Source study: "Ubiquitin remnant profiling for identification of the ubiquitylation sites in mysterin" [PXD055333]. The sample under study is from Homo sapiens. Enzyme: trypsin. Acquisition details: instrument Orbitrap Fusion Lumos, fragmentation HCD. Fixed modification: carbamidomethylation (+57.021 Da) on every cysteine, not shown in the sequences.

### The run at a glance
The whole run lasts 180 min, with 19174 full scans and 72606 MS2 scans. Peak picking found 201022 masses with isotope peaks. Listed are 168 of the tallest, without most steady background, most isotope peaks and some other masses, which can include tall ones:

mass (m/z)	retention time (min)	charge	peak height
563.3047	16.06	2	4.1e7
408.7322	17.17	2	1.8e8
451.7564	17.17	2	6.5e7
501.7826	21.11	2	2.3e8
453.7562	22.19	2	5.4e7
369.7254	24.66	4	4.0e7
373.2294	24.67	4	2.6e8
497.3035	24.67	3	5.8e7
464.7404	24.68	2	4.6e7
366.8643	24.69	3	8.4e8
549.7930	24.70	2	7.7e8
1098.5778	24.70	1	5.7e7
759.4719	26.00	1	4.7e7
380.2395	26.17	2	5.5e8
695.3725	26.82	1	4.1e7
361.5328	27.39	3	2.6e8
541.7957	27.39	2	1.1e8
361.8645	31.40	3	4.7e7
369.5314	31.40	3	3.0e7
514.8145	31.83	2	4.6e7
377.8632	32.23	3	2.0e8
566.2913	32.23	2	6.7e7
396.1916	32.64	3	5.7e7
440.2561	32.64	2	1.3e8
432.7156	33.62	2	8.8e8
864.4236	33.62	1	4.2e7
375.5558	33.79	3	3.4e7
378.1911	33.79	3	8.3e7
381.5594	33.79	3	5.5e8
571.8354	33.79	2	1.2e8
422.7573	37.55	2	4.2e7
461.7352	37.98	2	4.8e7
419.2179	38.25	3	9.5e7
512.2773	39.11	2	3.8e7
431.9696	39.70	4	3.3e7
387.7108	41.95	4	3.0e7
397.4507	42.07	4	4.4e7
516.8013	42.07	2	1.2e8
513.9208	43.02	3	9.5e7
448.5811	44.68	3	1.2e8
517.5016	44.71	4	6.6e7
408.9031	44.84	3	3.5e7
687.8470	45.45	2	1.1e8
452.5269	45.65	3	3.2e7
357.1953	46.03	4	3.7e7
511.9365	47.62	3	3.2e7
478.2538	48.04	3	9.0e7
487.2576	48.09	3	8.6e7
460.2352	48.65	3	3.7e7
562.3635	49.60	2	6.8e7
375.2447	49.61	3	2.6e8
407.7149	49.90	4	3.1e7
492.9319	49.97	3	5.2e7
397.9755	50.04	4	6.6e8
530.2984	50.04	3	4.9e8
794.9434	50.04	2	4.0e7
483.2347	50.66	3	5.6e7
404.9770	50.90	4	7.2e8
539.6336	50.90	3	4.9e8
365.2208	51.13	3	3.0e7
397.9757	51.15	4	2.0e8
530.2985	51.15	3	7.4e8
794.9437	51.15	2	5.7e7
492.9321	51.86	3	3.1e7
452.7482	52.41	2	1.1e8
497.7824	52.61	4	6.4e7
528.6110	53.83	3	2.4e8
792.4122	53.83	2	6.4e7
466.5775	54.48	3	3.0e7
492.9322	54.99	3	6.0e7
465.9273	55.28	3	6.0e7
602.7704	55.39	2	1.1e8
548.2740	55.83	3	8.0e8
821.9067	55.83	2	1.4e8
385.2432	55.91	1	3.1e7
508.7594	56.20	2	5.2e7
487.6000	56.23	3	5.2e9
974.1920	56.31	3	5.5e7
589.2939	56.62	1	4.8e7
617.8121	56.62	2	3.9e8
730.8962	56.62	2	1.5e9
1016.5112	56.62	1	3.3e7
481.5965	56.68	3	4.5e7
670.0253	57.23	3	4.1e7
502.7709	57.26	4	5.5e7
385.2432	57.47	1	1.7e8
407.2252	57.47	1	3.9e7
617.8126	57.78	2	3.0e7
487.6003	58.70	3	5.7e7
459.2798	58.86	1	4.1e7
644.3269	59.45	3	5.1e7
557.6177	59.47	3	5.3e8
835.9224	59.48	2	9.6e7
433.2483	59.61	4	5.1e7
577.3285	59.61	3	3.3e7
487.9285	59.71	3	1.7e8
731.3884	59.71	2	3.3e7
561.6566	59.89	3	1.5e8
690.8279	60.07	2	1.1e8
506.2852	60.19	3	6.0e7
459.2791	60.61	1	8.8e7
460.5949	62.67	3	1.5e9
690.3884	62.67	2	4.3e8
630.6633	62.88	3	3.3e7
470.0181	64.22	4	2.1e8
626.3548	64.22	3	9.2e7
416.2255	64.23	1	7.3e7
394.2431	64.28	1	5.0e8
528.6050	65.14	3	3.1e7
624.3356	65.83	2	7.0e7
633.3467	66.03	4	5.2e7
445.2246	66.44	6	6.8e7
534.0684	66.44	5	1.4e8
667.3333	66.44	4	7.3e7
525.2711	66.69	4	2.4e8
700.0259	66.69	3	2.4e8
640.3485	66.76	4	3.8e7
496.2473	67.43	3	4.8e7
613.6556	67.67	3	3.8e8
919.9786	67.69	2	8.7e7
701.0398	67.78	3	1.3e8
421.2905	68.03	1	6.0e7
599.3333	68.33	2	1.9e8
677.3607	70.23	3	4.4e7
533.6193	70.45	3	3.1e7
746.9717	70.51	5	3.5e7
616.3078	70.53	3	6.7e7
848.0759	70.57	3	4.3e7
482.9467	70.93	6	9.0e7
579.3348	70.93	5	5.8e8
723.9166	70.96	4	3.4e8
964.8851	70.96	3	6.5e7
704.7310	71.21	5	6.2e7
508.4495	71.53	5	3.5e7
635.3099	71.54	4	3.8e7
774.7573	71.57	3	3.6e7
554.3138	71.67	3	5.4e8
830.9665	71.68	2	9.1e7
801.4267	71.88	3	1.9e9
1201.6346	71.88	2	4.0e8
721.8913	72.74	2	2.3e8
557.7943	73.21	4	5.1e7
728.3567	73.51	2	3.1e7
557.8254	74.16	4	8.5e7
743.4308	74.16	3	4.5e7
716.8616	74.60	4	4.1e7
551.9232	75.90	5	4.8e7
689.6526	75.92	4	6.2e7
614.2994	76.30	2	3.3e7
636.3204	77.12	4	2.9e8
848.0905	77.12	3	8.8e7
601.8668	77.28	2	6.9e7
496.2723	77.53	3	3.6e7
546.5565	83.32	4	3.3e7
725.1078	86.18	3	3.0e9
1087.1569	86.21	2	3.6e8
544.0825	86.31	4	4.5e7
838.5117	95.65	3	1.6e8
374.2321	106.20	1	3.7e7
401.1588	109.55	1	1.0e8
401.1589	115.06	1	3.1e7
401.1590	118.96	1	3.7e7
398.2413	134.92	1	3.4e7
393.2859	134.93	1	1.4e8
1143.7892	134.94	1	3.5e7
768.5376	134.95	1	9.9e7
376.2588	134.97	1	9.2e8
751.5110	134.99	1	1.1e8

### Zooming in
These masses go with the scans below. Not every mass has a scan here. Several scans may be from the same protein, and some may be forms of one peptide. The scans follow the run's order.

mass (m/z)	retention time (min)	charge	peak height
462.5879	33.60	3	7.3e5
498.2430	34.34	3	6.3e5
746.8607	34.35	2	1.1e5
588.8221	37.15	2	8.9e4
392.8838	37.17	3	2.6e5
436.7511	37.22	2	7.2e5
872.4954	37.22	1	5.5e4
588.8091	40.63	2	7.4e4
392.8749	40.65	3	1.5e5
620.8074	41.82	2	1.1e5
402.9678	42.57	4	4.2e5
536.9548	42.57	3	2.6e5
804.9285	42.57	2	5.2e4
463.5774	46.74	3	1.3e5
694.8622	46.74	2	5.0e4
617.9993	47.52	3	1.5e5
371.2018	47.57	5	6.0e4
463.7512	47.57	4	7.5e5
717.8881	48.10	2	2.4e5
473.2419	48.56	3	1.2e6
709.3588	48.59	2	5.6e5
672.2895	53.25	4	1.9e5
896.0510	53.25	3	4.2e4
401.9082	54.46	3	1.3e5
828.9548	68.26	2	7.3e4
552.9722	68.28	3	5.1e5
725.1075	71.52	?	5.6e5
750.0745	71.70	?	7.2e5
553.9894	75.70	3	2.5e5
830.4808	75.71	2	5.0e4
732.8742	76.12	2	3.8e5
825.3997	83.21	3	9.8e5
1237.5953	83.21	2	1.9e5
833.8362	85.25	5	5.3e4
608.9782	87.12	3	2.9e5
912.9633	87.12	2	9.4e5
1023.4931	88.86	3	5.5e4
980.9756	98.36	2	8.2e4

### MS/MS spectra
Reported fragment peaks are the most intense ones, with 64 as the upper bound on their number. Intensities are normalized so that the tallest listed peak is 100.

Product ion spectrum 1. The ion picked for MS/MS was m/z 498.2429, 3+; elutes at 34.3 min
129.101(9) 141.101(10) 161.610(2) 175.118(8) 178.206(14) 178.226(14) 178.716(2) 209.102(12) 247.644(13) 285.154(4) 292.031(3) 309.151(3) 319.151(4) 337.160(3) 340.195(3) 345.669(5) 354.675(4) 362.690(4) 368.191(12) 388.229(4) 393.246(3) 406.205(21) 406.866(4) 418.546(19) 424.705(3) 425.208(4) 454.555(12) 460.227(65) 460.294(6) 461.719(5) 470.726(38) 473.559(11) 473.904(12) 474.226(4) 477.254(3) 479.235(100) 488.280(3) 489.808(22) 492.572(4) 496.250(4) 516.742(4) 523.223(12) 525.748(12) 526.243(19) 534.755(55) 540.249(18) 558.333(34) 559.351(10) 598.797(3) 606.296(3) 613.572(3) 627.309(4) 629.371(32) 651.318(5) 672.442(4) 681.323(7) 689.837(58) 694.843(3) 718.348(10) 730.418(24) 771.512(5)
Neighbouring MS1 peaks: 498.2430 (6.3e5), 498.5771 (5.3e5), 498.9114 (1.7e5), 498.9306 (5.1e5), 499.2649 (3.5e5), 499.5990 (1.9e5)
Ions assigned: 175.118 y1 +R, 247.644 y3^2 +YR, 362.690 y5^2 +TE, 406.205 y6^2 +S, 470.726 y7^2 +E, 534.755 y8^2 +Q, 425.208 b3 +[Gln->pyro-Glu]-QAK[GG], 477.254 y3-NH3, 606.296 y4-NH3, 461.719 y7-H2O^2, 525.748 y8-H2O^2, 526.243 y8-NH3^2, 492.572 precursor-NH3^3
ID: [Gln->pyro-Glu]-QAK[GG]QESTEYRR
Match confidence: firm

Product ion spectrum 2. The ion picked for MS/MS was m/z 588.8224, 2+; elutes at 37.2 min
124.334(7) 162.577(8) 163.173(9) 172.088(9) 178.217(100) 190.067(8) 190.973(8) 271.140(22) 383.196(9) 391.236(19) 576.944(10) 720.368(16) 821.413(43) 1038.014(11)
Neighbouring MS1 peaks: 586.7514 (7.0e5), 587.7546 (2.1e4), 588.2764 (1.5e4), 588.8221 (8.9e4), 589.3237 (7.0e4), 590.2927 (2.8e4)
Ions assigned: 391.236 y3 +PFK, 720.368 y6 +NSQ, 821.413 y7 +T
ID: LK[GG]TNSQPFK
Match confidence: good

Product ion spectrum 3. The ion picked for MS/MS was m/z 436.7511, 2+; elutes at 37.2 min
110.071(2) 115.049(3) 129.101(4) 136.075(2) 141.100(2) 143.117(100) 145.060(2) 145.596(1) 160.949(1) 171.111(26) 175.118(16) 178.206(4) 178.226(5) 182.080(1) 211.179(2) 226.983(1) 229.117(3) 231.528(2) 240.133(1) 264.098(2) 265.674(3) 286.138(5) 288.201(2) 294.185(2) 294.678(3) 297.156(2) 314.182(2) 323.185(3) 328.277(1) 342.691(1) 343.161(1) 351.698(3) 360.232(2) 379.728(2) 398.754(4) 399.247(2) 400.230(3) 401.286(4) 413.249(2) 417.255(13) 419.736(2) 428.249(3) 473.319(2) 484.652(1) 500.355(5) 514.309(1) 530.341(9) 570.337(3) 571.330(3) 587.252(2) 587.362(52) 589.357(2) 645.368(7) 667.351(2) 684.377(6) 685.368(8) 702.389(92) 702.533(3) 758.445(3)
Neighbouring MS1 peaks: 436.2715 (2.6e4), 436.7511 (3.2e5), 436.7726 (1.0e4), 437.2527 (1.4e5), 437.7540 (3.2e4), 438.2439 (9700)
Ions assigned: 175.118 y1 +R, 417.255 y2 +K[GG], 530.341 y3 +L, 587.362 y4 +G, 294.185 y4^2, 702.389 y5 +D, 351.698 y5^2, 171.111 b2 +GL, 286.138 b3 +D, 343.161 b4 +G, 399.247 y2-H2O, 400.230 y2-NH3, 570.337 y4-NH3, 684.377 y5-H2O, 685.368 y5-NH3, 342.691 y5-H2O^2, 143.117 a2, 229.117 int. LD, 413.249 int. GLK[GG]
ID: GLDGLK[GG]R
Match confidence: firm

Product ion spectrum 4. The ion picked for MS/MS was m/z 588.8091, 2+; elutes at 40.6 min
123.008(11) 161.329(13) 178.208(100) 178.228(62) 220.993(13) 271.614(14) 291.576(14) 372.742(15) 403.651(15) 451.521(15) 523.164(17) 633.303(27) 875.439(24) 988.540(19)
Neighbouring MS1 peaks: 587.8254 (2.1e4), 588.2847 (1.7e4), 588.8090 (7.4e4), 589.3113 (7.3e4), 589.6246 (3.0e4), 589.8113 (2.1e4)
Ions assigned: 633.303 y5, 875.439 y6 +K[GG], 988.540 y7 +L
ID: TSLK[GG]DEELK
Match confidence: good

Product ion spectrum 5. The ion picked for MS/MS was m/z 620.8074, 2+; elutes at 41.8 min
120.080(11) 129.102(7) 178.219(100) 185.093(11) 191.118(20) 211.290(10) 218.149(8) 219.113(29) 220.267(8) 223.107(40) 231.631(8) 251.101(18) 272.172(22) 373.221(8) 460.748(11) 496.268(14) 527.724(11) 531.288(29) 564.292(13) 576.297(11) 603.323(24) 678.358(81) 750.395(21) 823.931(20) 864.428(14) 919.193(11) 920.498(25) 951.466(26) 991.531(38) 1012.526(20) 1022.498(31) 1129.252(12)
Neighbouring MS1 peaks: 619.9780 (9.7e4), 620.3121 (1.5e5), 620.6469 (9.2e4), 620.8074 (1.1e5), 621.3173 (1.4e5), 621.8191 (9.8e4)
Ions assigned: 603.323 y4, 750.395 y5 +F, 864.428 y6 +N, 951.466 y7 +S, 1022.498 y8 +A, 219.113 b2 +FA, 191.118 a2, 120.080 imm F
ID: FAASNFGK[GG]ER
Match confidence: firm

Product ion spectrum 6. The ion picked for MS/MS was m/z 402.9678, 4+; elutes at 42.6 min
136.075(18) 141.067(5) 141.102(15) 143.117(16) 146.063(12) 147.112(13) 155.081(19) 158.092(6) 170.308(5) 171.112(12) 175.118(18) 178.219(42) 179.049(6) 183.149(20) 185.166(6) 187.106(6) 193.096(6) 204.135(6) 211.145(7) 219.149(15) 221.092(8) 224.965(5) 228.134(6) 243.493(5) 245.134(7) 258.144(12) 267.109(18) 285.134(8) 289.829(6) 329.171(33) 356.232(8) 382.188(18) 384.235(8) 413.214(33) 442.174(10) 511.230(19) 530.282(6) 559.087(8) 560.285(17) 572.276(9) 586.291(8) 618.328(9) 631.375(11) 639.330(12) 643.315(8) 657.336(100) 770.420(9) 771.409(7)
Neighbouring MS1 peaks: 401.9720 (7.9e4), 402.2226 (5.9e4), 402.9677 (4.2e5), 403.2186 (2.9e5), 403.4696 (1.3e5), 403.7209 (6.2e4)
Ions assigned: 147.112 y1 +K, 413.214 y3 +HE, 560.285 y4 +F, 657.336 y5 +P, 329.171 y5^2, 770.420 y6 +L, 289.829 y7^3 +P, 171.112 b2 +VA, 258.144 y2-H2O, 639.330 y5-H2O, 143.117 a2, 382.188 int. PFH, 511.230 int. PFHE
ID: VAK[GG]GSQGPLPFHEK
Match confidence: firm

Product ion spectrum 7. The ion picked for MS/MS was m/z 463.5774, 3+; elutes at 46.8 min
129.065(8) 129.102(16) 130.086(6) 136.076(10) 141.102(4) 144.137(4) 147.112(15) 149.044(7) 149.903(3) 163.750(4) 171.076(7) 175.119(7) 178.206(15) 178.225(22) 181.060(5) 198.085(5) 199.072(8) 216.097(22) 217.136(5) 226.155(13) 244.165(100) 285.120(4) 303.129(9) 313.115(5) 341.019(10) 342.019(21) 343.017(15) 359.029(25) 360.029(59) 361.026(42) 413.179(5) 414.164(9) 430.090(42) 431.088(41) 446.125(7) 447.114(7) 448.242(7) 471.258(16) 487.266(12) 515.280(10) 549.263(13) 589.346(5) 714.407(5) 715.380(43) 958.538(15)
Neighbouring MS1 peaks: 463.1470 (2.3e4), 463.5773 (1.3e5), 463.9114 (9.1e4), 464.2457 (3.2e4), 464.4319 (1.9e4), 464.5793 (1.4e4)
Ions assigned: 147.112 y1 +K, 244.165 y2 +P, 714.407 y5 +K[GG]LD, 958.538 y7 +PF, 216.097 b2 +TN, 303.129 b3 +S, 129.102 y1-H2O, 130.086 y1-NH3, 226.155 y2-H2O, 471.258 y7-NH3^2, 198.085 b2-H2O, 199.072 b2-NH3, 285.120 b3-H2O, 413.179 b4-H2O, 414.164 b4-NH3, 487.266 int. PFK[GG], 715.380 int. PFK[GG]LD
ID: TNSQPFK[GG]LDPK
Match confidence: firm

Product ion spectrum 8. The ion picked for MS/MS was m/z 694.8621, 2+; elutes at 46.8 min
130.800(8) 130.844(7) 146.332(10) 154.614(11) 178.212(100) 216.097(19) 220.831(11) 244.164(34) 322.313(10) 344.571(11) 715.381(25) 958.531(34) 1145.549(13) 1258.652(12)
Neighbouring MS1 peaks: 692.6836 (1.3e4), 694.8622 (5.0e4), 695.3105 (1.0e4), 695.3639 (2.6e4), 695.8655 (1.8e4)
Same neutral mass as scan 7, at another charge and at about the same time. The peaks in common include that scan's b2, y2 and y7.
Ions assigned: 244.164 y2 +PK, 958.531 y7, 216.097 b2 +TN, 1145.549 b9, 715.381 int. PFK[GG]LD
ID: TNSQPFK[GG]LDPK
Match confidence: good

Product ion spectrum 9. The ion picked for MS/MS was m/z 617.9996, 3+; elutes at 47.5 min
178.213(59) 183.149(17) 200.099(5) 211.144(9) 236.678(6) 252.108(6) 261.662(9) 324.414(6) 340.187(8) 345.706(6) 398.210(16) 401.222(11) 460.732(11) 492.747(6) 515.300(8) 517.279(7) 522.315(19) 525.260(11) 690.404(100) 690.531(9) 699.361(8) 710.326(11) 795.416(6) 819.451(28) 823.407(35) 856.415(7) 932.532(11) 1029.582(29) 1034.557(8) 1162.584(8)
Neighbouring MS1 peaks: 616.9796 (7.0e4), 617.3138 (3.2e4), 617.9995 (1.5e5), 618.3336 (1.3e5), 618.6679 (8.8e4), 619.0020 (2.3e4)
Ions assigned: 522.315 y4, 261.662 y4^2, 690.404 y6 +PA, 345.706 y6^2, 819.451 y7 +E, 932.532 y8 +I, 1029.582 y9 +P, 515.300 y9^2, 252.108 b2 +HN, 710.326 b5 +SK[GG]E, 823.407 b6 +I, 460.732 b7^2 +P, 517.279 b8^2 +I, 1162.584 b9 +E, 401.222 y7-H2O^2, 795.416 a6, 183.149 int. IP-CO, 211.144 int. IP, 340.187 int. EIP
ID: HNSK[GG]EIPIEPAPHLR
Match confidence: firm

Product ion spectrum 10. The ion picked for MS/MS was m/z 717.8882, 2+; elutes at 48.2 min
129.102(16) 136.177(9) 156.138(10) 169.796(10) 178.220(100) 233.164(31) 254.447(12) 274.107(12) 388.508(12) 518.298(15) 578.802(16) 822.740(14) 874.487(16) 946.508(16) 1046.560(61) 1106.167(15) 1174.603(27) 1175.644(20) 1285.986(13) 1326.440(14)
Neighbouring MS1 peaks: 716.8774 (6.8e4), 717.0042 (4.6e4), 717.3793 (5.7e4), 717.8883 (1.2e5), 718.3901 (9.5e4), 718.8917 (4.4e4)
Ions assigned: 518.298 y4, 874.487 y6 +K[GG]N, 1046.560 y8 +TA, 1174.603 y9 +Q, 578.802 y9-H2O^2, 233.164 a2
ID: FLQTAK[GG]NITER
Match confidence: good

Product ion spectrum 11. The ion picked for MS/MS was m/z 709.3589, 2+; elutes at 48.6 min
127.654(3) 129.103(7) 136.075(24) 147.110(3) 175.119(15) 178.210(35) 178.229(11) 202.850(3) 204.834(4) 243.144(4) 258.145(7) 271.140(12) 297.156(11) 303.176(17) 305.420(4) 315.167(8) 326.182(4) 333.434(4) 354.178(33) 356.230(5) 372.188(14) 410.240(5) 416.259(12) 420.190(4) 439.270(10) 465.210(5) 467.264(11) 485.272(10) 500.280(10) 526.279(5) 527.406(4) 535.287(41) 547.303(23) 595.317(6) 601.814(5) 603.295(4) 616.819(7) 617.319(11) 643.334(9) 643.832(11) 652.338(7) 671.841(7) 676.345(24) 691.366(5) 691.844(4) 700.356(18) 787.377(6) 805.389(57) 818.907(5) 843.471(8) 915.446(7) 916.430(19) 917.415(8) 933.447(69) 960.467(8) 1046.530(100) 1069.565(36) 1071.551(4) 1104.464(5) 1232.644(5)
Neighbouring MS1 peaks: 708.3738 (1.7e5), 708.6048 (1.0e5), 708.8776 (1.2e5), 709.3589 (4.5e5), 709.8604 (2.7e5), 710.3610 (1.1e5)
Ions assigned: 175.119 y1 +R, 303.176 y2 +Q, 416.259 y3 +L, 547.303 y4 +M, 676.345 y5 +E, 805.389 y6 +E, 933.447 y7 +Q, 1046.530 y8 +L, 372.188 b2 +EK[GG], 485.272 b3 +L, 787.377 y6-H2O, 354.178 b2-H2O, 467.264 b3-H2O, 595.317 b4-H2O, 700.356 precursor-H2O^2, 356.230 int. K[GG]L
ID: EK[GG]LQEEMLQR
Match confidence: firm

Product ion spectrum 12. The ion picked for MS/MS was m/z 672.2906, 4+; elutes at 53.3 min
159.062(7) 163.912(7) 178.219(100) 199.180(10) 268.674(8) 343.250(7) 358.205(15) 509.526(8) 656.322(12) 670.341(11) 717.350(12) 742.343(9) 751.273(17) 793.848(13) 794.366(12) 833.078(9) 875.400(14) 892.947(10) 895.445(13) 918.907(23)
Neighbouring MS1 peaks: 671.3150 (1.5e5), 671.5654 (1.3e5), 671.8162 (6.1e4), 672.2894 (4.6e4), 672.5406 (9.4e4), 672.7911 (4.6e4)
Ions assigned: 358.205 y3 +PNK, 656.322 y10^2, 793.848 y12^2 +CD, 875.400 y13^2 +Y, 918.907 y14^2 +S, 751.273 b6
ID: TCVTCEVSYCDECLK[GG]ATHPNK
Match confidence: good

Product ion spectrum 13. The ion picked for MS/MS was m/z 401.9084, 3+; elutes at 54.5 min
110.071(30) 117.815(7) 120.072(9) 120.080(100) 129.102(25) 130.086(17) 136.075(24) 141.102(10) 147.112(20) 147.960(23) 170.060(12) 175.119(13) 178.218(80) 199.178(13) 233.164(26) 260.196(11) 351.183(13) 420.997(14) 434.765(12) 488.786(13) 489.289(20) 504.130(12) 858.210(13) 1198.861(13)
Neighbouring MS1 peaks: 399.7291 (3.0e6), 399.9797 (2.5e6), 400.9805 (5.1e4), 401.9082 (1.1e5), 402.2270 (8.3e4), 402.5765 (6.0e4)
Ions assigned: no ion series assigned
ID: unknown

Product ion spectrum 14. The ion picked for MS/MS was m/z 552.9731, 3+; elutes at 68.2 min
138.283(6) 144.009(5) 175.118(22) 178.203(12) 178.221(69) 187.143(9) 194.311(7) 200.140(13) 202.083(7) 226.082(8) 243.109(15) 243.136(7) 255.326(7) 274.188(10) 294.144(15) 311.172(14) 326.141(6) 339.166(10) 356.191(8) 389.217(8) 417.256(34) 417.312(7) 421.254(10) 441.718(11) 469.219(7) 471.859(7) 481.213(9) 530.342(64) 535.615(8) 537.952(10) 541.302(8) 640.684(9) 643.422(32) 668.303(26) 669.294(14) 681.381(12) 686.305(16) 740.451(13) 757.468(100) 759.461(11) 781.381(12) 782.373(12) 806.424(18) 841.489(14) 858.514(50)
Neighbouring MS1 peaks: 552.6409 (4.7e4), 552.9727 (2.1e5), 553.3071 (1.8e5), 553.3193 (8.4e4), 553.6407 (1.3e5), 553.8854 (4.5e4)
Ions assigned: 175.118 y1 +R, 417.256 y2 +K[GG], 530.342 y3 +I, 643.422 y4 +L, 757.468 y5 +N, 858.514 y6 +T, 243.109 b2 +QN, 356.191 b3 +L, 686.305 b6 +ESN, 740.451 y5-NH3, 841.489 y6-NH3, 421.254 y6-NH3^2, 226.082 b2-NH3, 339.166 b3-NH3, 668.303 b6-H2O, 781.381 b7-H2O, 782.373 b7-NH3, 202.083 int. SN
ID: QNLESNLTNLIK[GG]R
Match confidence: firm

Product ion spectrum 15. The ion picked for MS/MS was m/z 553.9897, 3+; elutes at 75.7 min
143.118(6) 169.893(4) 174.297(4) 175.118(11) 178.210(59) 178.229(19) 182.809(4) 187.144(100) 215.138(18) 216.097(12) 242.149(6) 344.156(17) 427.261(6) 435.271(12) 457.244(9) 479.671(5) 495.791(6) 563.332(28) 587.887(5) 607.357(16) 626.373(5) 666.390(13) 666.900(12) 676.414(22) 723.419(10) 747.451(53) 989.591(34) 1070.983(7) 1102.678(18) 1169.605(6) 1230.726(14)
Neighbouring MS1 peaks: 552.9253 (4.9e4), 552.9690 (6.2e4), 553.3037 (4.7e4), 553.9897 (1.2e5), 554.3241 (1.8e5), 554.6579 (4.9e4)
Ions assigned: 175.118 y1 +R, 435.271 y3 +FL, 563.332 y4 +Q, 676.414 y5 +L, 747.451 y6 +A, 989.591 y7 +K[GG], 1102.678 y8 +I, 1230.726 y9 +Q, 723.419 y11^2 +SQ, 215.138 b2 +TI, 607.357 y9-NH3^2, 187.144 a2, 216.097 int. SQ, 242.149 int. QI, 344.156 int. SQQ, 457.244 int. ISQQ
ID: TISQQIK[GG]ALQFLR
Match confidence: firm

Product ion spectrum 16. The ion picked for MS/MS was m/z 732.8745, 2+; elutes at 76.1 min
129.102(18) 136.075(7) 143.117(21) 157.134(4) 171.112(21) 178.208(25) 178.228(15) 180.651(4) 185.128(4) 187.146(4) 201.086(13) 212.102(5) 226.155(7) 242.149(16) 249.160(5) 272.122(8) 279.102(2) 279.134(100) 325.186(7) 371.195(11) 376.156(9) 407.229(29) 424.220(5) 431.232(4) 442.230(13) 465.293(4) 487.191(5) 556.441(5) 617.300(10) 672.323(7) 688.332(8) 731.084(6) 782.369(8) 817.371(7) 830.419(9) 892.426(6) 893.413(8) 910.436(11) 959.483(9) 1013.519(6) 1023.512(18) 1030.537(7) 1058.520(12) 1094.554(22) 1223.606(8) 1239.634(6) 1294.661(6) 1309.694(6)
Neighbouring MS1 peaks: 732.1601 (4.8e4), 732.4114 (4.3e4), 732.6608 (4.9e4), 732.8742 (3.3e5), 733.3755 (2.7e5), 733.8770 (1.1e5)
Ions assigned: 279.134 y2 +PY, 407.229 y3 +K, 782.369 y6 +M[Oxidation]EV, 910.436 y7 +Q, 1023.512 y8 +L, 1094.554 y9 +A, 1223.606 y10 +E, 1294.661 y11 +A, 171.112 b2 +GL, 242.149 b3 +A, 371.195 b4 +E, 442.230 b5 +A, 830.419 b8 +LQM[Oxidation], 1058.520 b10 +EV, 892.426 y7-H2O, 893.413 y7-NH3, 424.220 b5-H2O, 143.117 a2, 157.134 int. LA-CO, 185.128 int. LA, 201.086 int. AE, 226.155 int. KP, 272.122 int. AEA, 376.156 int. M[Oxidation]EV, 136.075 imm Y
ID: GLAEALQM[Oxidation]EVKPY
Match confidence: firm

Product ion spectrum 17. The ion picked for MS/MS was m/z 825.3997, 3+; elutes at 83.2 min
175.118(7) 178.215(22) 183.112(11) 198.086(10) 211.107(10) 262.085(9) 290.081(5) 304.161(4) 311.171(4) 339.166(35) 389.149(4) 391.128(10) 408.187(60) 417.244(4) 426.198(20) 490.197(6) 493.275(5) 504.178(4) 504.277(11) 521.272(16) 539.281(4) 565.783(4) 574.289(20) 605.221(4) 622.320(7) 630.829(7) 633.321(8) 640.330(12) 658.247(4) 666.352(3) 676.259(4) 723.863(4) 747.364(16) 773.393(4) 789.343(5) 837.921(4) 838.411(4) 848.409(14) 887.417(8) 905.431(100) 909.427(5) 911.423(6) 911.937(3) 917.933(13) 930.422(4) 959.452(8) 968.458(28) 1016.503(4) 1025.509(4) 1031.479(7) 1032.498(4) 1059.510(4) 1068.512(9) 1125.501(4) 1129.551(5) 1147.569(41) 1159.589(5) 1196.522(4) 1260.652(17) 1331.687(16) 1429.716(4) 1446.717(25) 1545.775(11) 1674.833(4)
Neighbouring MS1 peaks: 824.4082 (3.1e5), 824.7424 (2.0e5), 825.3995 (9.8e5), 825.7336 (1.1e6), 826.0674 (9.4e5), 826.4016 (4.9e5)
Ions assigned: 175.118 y1 +R, 304.161 y2 +E, 417.244 y3 +L, 504.277 y4 +S, 633.321 y5 +E, 747.364 y6 +N, 848.409 y7 +T, 905.431 y8 +G, 1147.569 y9 +K[GG], 574.289 y9^2, 1260.652 y10 +L, 630.829 y10^2, 1331.687 y11 +A, 666.352 y11^2, 1446.717 y12 +D, 723.863 y12^2, 1545.775 y13 +V, 773.393 y13^2, 1674.833 y14 +E, 837.921 y14^2, 917.933 y15^2 +C, 968.458 y16^2 +T, 1068.512 y18^2 +SL, 211.107 b2 +[Gln->pyro-Glu]-QV, 339.166 b3 +Q, 426.198 b4 +S, 539.281 b5 +L, 640.330 b6 +T, 887.417 y8-H2O, 1129.551 y9-H2O, 909.427 y15-NH3^2, 959.452 y16-H2O^2, 1059.510 y18-H2O^2, 408.187 b4-H2O, 521.272 b5-H2O, 622.320 b6-H2O, 1196.522 b11-H2O, 183.112 a2, 311.171 a3, 262.085 int. TC, 290.081 int. CE, 389.149 int. CEV, 391.128 int. TCE, 490.197 int. TCEV, 504.178 int. CEVD
ID: [Gln->pyro-Glu]-QVQSLTCEVDALK[GG]GTNESLER
Match confidence: firm

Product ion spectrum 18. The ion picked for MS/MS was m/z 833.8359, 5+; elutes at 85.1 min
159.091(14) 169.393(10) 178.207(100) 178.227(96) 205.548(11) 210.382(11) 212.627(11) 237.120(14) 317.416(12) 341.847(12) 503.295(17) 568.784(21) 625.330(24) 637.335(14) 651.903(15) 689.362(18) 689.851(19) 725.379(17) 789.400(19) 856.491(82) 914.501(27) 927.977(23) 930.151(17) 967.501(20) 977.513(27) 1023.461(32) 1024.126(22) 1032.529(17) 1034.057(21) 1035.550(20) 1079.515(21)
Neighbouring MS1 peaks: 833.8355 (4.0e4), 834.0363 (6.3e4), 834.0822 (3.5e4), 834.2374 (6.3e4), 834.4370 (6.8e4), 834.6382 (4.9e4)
Ions assigned: 856.491 y8, 930.151 y24^3, 637.335 b5, 568.784 b9^2, 625.330 b10^2 +L, 689.362 b11^2 +Q
ID: KLHEEEIQELQAQIQEQHVQIDVDVSK[GG]PDLTAALR
Match confidence: tentative

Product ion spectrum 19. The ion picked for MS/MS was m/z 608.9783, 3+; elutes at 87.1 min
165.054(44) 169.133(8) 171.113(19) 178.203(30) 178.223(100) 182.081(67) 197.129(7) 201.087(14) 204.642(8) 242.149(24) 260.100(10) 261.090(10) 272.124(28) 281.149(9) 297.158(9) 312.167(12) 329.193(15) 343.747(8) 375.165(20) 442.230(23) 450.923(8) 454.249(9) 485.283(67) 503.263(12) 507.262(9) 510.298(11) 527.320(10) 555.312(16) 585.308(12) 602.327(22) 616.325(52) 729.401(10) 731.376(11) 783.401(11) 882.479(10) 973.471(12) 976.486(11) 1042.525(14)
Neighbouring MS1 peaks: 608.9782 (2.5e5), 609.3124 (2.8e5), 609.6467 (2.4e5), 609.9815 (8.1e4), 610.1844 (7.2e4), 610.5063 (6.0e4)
Compared with scan 16, this peptide measures about 360.18 Da heavier. Recurring here: scan 16's b2, b3 and b5.
Ions assigned: 182.081 y1 +Y, 281.149 y2 +V, 783.401 y6, 882.479 y7 +V, 171.113 b2 +GL, 242.149 b3 +A, 442.230 b5 +EA, 555.312 b6 +L, 1042.525 b10, 527.320 a6, 272.124 int. AEA, 375.165 int. PYN, 503.263 int. KPYN
ID: GLAEALQMEVKPYNVY
Match confidence: firm

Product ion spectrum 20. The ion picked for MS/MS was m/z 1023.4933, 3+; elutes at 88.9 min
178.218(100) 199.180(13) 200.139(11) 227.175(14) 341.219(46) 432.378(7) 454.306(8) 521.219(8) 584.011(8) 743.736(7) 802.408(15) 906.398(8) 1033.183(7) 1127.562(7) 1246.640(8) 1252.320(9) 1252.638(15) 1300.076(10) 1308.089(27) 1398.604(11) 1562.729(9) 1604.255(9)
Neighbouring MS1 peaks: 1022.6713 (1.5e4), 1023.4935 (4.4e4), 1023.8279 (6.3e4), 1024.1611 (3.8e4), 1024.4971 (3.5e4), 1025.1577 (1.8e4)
Ions assigned: 802.408 y7, 1308.089 y23^2, 227.175 b2 +LI, 341.219 b3 +N, 454.306 b4 +L, 199.180 a2
ID: LINLPEDYSSLINQASNFSCPK[GG]SGGDK
Match confidence: tentative
Alternatives: LINLPEDYSSLINQASNFSCPKSGGDK[GG], speculative

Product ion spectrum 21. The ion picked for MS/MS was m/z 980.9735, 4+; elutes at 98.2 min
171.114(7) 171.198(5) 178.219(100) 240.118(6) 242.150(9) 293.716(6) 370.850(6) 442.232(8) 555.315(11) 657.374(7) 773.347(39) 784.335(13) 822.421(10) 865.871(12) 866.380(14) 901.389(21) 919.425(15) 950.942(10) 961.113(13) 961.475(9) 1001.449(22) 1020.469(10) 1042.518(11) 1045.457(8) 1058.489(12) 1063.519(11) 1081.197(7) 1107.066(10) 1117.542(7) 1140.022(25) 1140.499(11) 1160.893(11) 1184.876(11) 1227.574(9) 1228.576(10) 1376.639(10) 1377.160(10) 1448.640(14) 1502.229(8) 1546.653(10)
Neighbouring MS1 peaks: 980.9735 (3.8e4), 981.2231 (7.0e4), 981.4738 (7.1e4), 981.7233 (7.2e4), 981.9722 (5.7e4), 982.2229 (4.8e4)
Ions assigned: 919.425 y8, 1020.469 y9 +T, 784.335 y14^2, 865.871 y15^2 +Y, 901.389 y16^2 +A, 1001.449 y18^2 +TV, 171.114 b2 +GL, 242.150 b3 +A, 442.232 b5 +EA, 555.315 b6 +L, 1042.518 b10, 822.421 b15^2, 866.380 y15^2 M+1
ID: GLAEALQMEVKPYNVYITVAYPPDTDTPGFAEENR with a sodium ion in place of a proton (+21.982 Da); the site is not settled
Match confidence: tentative

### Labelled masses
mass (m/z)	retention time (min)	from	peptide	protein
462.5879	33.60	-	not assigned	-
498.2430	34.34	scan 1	[Gln->pyro-Glu]-QAK[GG]QESTEYRR	VIM
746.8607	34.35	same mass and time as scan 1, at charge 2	[Gln->pyro-Glu]-QAK[GG]QESTEYRR	VIM
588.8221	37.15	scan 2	LK[GG]TNSQPFK	MID1 (or a close relative)
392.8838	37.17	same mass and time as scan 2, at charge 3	LK[GG]TNSQPFK	MID1 (or a close relative)
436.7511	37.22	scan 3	GLDGLK[GG]R	MID1 (or a close relative)
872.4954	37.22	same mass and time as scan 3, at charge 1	GLDGLK[GG]R	MID1 (or a close relative)
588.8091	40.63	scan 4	TSLK[GG]DEELK	UNC13B
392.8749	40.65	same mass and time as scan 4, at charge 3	TSLK[GG]DEELK	UNC13B
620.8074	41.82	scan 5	FAASNFGK[GG]ER	UNC13B (or a close relative)
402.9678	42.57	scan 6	VAK[GG]GSQGPLPFHEK	SLC25A10
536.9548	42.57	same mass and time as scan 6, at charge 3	VAK[GG]GSQGPLPFHEK	SLC25A10
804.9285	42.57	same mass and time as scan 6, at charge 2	VAK[GG]GSQGPLPFHEK	SLC25A10
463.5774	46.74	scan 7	TNSQPFK[GG]LDPK	MID1 (or a close relative)
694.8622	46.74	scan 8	TNSQPFK[GG]LDPK	MID1 (or a close relative)
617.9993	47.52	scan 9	HNSK[GG]EIPIEPAPHLR	MID1
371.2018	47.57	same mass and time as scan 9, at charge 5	HNSK[GG]EIPIEPAPHLR	MID1
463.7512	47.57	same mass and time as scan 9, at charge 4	HNSK[GG]EIPIEPAPHLR	MID1
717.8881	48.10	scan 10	FLQTAK[GG]NITER	MID1
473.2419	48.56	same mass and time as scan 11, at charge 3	EK[GG]LQEEMLQR	VIM
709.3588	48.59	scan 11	EK[GG]LQEEMLQR	VIM
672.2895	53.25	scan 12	TCVTCEVSYCDECLK[GG]ATHPNK	MID1
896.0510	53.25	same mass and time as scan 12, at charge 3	TCVTCEVSYCDECLK[GG]ATHPNK	MID1
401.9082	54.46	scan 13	not assigned	-
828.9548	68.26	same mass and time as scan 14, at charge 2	QNLESNLTNLIK[GG]R	MID1
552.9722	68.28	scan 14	QNLESNLTNLIK[GG]R	MID1
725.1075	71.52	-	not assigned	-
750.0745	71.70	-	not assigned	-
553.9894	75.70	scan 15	TISQQIK[GG]ALQFLR	UBR2
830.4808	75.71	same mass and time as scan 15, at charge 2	TISQQIK[GG]ALQFLR	UBR2
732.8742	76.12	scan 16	GLAEALQM[Oxidation]EVKPY	KDSR
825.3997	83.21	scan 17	[Gln->pyro-Glu]-QVQSLTCEVDALK[GG]GTNESLER	VIM
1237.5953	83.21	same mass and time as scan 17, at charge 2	[Gln->pyro-Glu]-QVQSLTCEVDALK[GG]GTNESLER	VIM
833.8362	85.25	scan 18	KLHEEEIQELQAQIQEQHVQIDVDVSK[GG]PDLTAALR (uncertain)	VIM, if the peptide is right
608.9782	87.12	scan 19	GLAEALQMEVKPYNVY	KDSR
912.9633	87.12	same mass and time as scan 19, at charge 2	GLAEALQMEVKPYNVY	KDSR
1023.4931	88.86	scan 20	LINLPEDYSSLINQASNFSCPK[GG]SGGDK (uncertain)	UBR2, if the peptide is right
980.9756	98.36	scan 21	GLAEALQMEVKPYNVYITVAYPPDTDTPGFAEENR with a sodium ion in place of a proton (+21.982 Da) (unlocalised) (only a guess)	KDSR, if the peptide is right

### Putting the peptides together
- Scans 1, 11 and 17: 3 peptides of Vimentin (VIM, P08670). These scans cover residues 187-196 and 311-342 of its 466 residues. Scan 18 may belong here too.
- Scans 2, 3, 7, 8, 9, 10, 12 and 14: 7 peptides of E3 ubiquitin-protein ligase Midline-1 (MID1, O15344). These scans cover residues 69-75, 133-153, 221-233, 328-338, 479-491 and 588-602 of its 667 residues. 3 of the peptides could also come from a close relative.
- Scans 4 and 5: 2 peptides of Protein unc-13 homolog B (UNC13B, O14795). These scans cover residues 449-457 and 847-856 of its 1591 residues. 1 of the peptides could also come from a close relative.
- Scans 16 and 19: 2 peptides of 3-ketodihydrosphingosine reductase (KDSR, Q06136). These scans cover residues 195-210 of its 332 residues. Scan 21 may belong here too.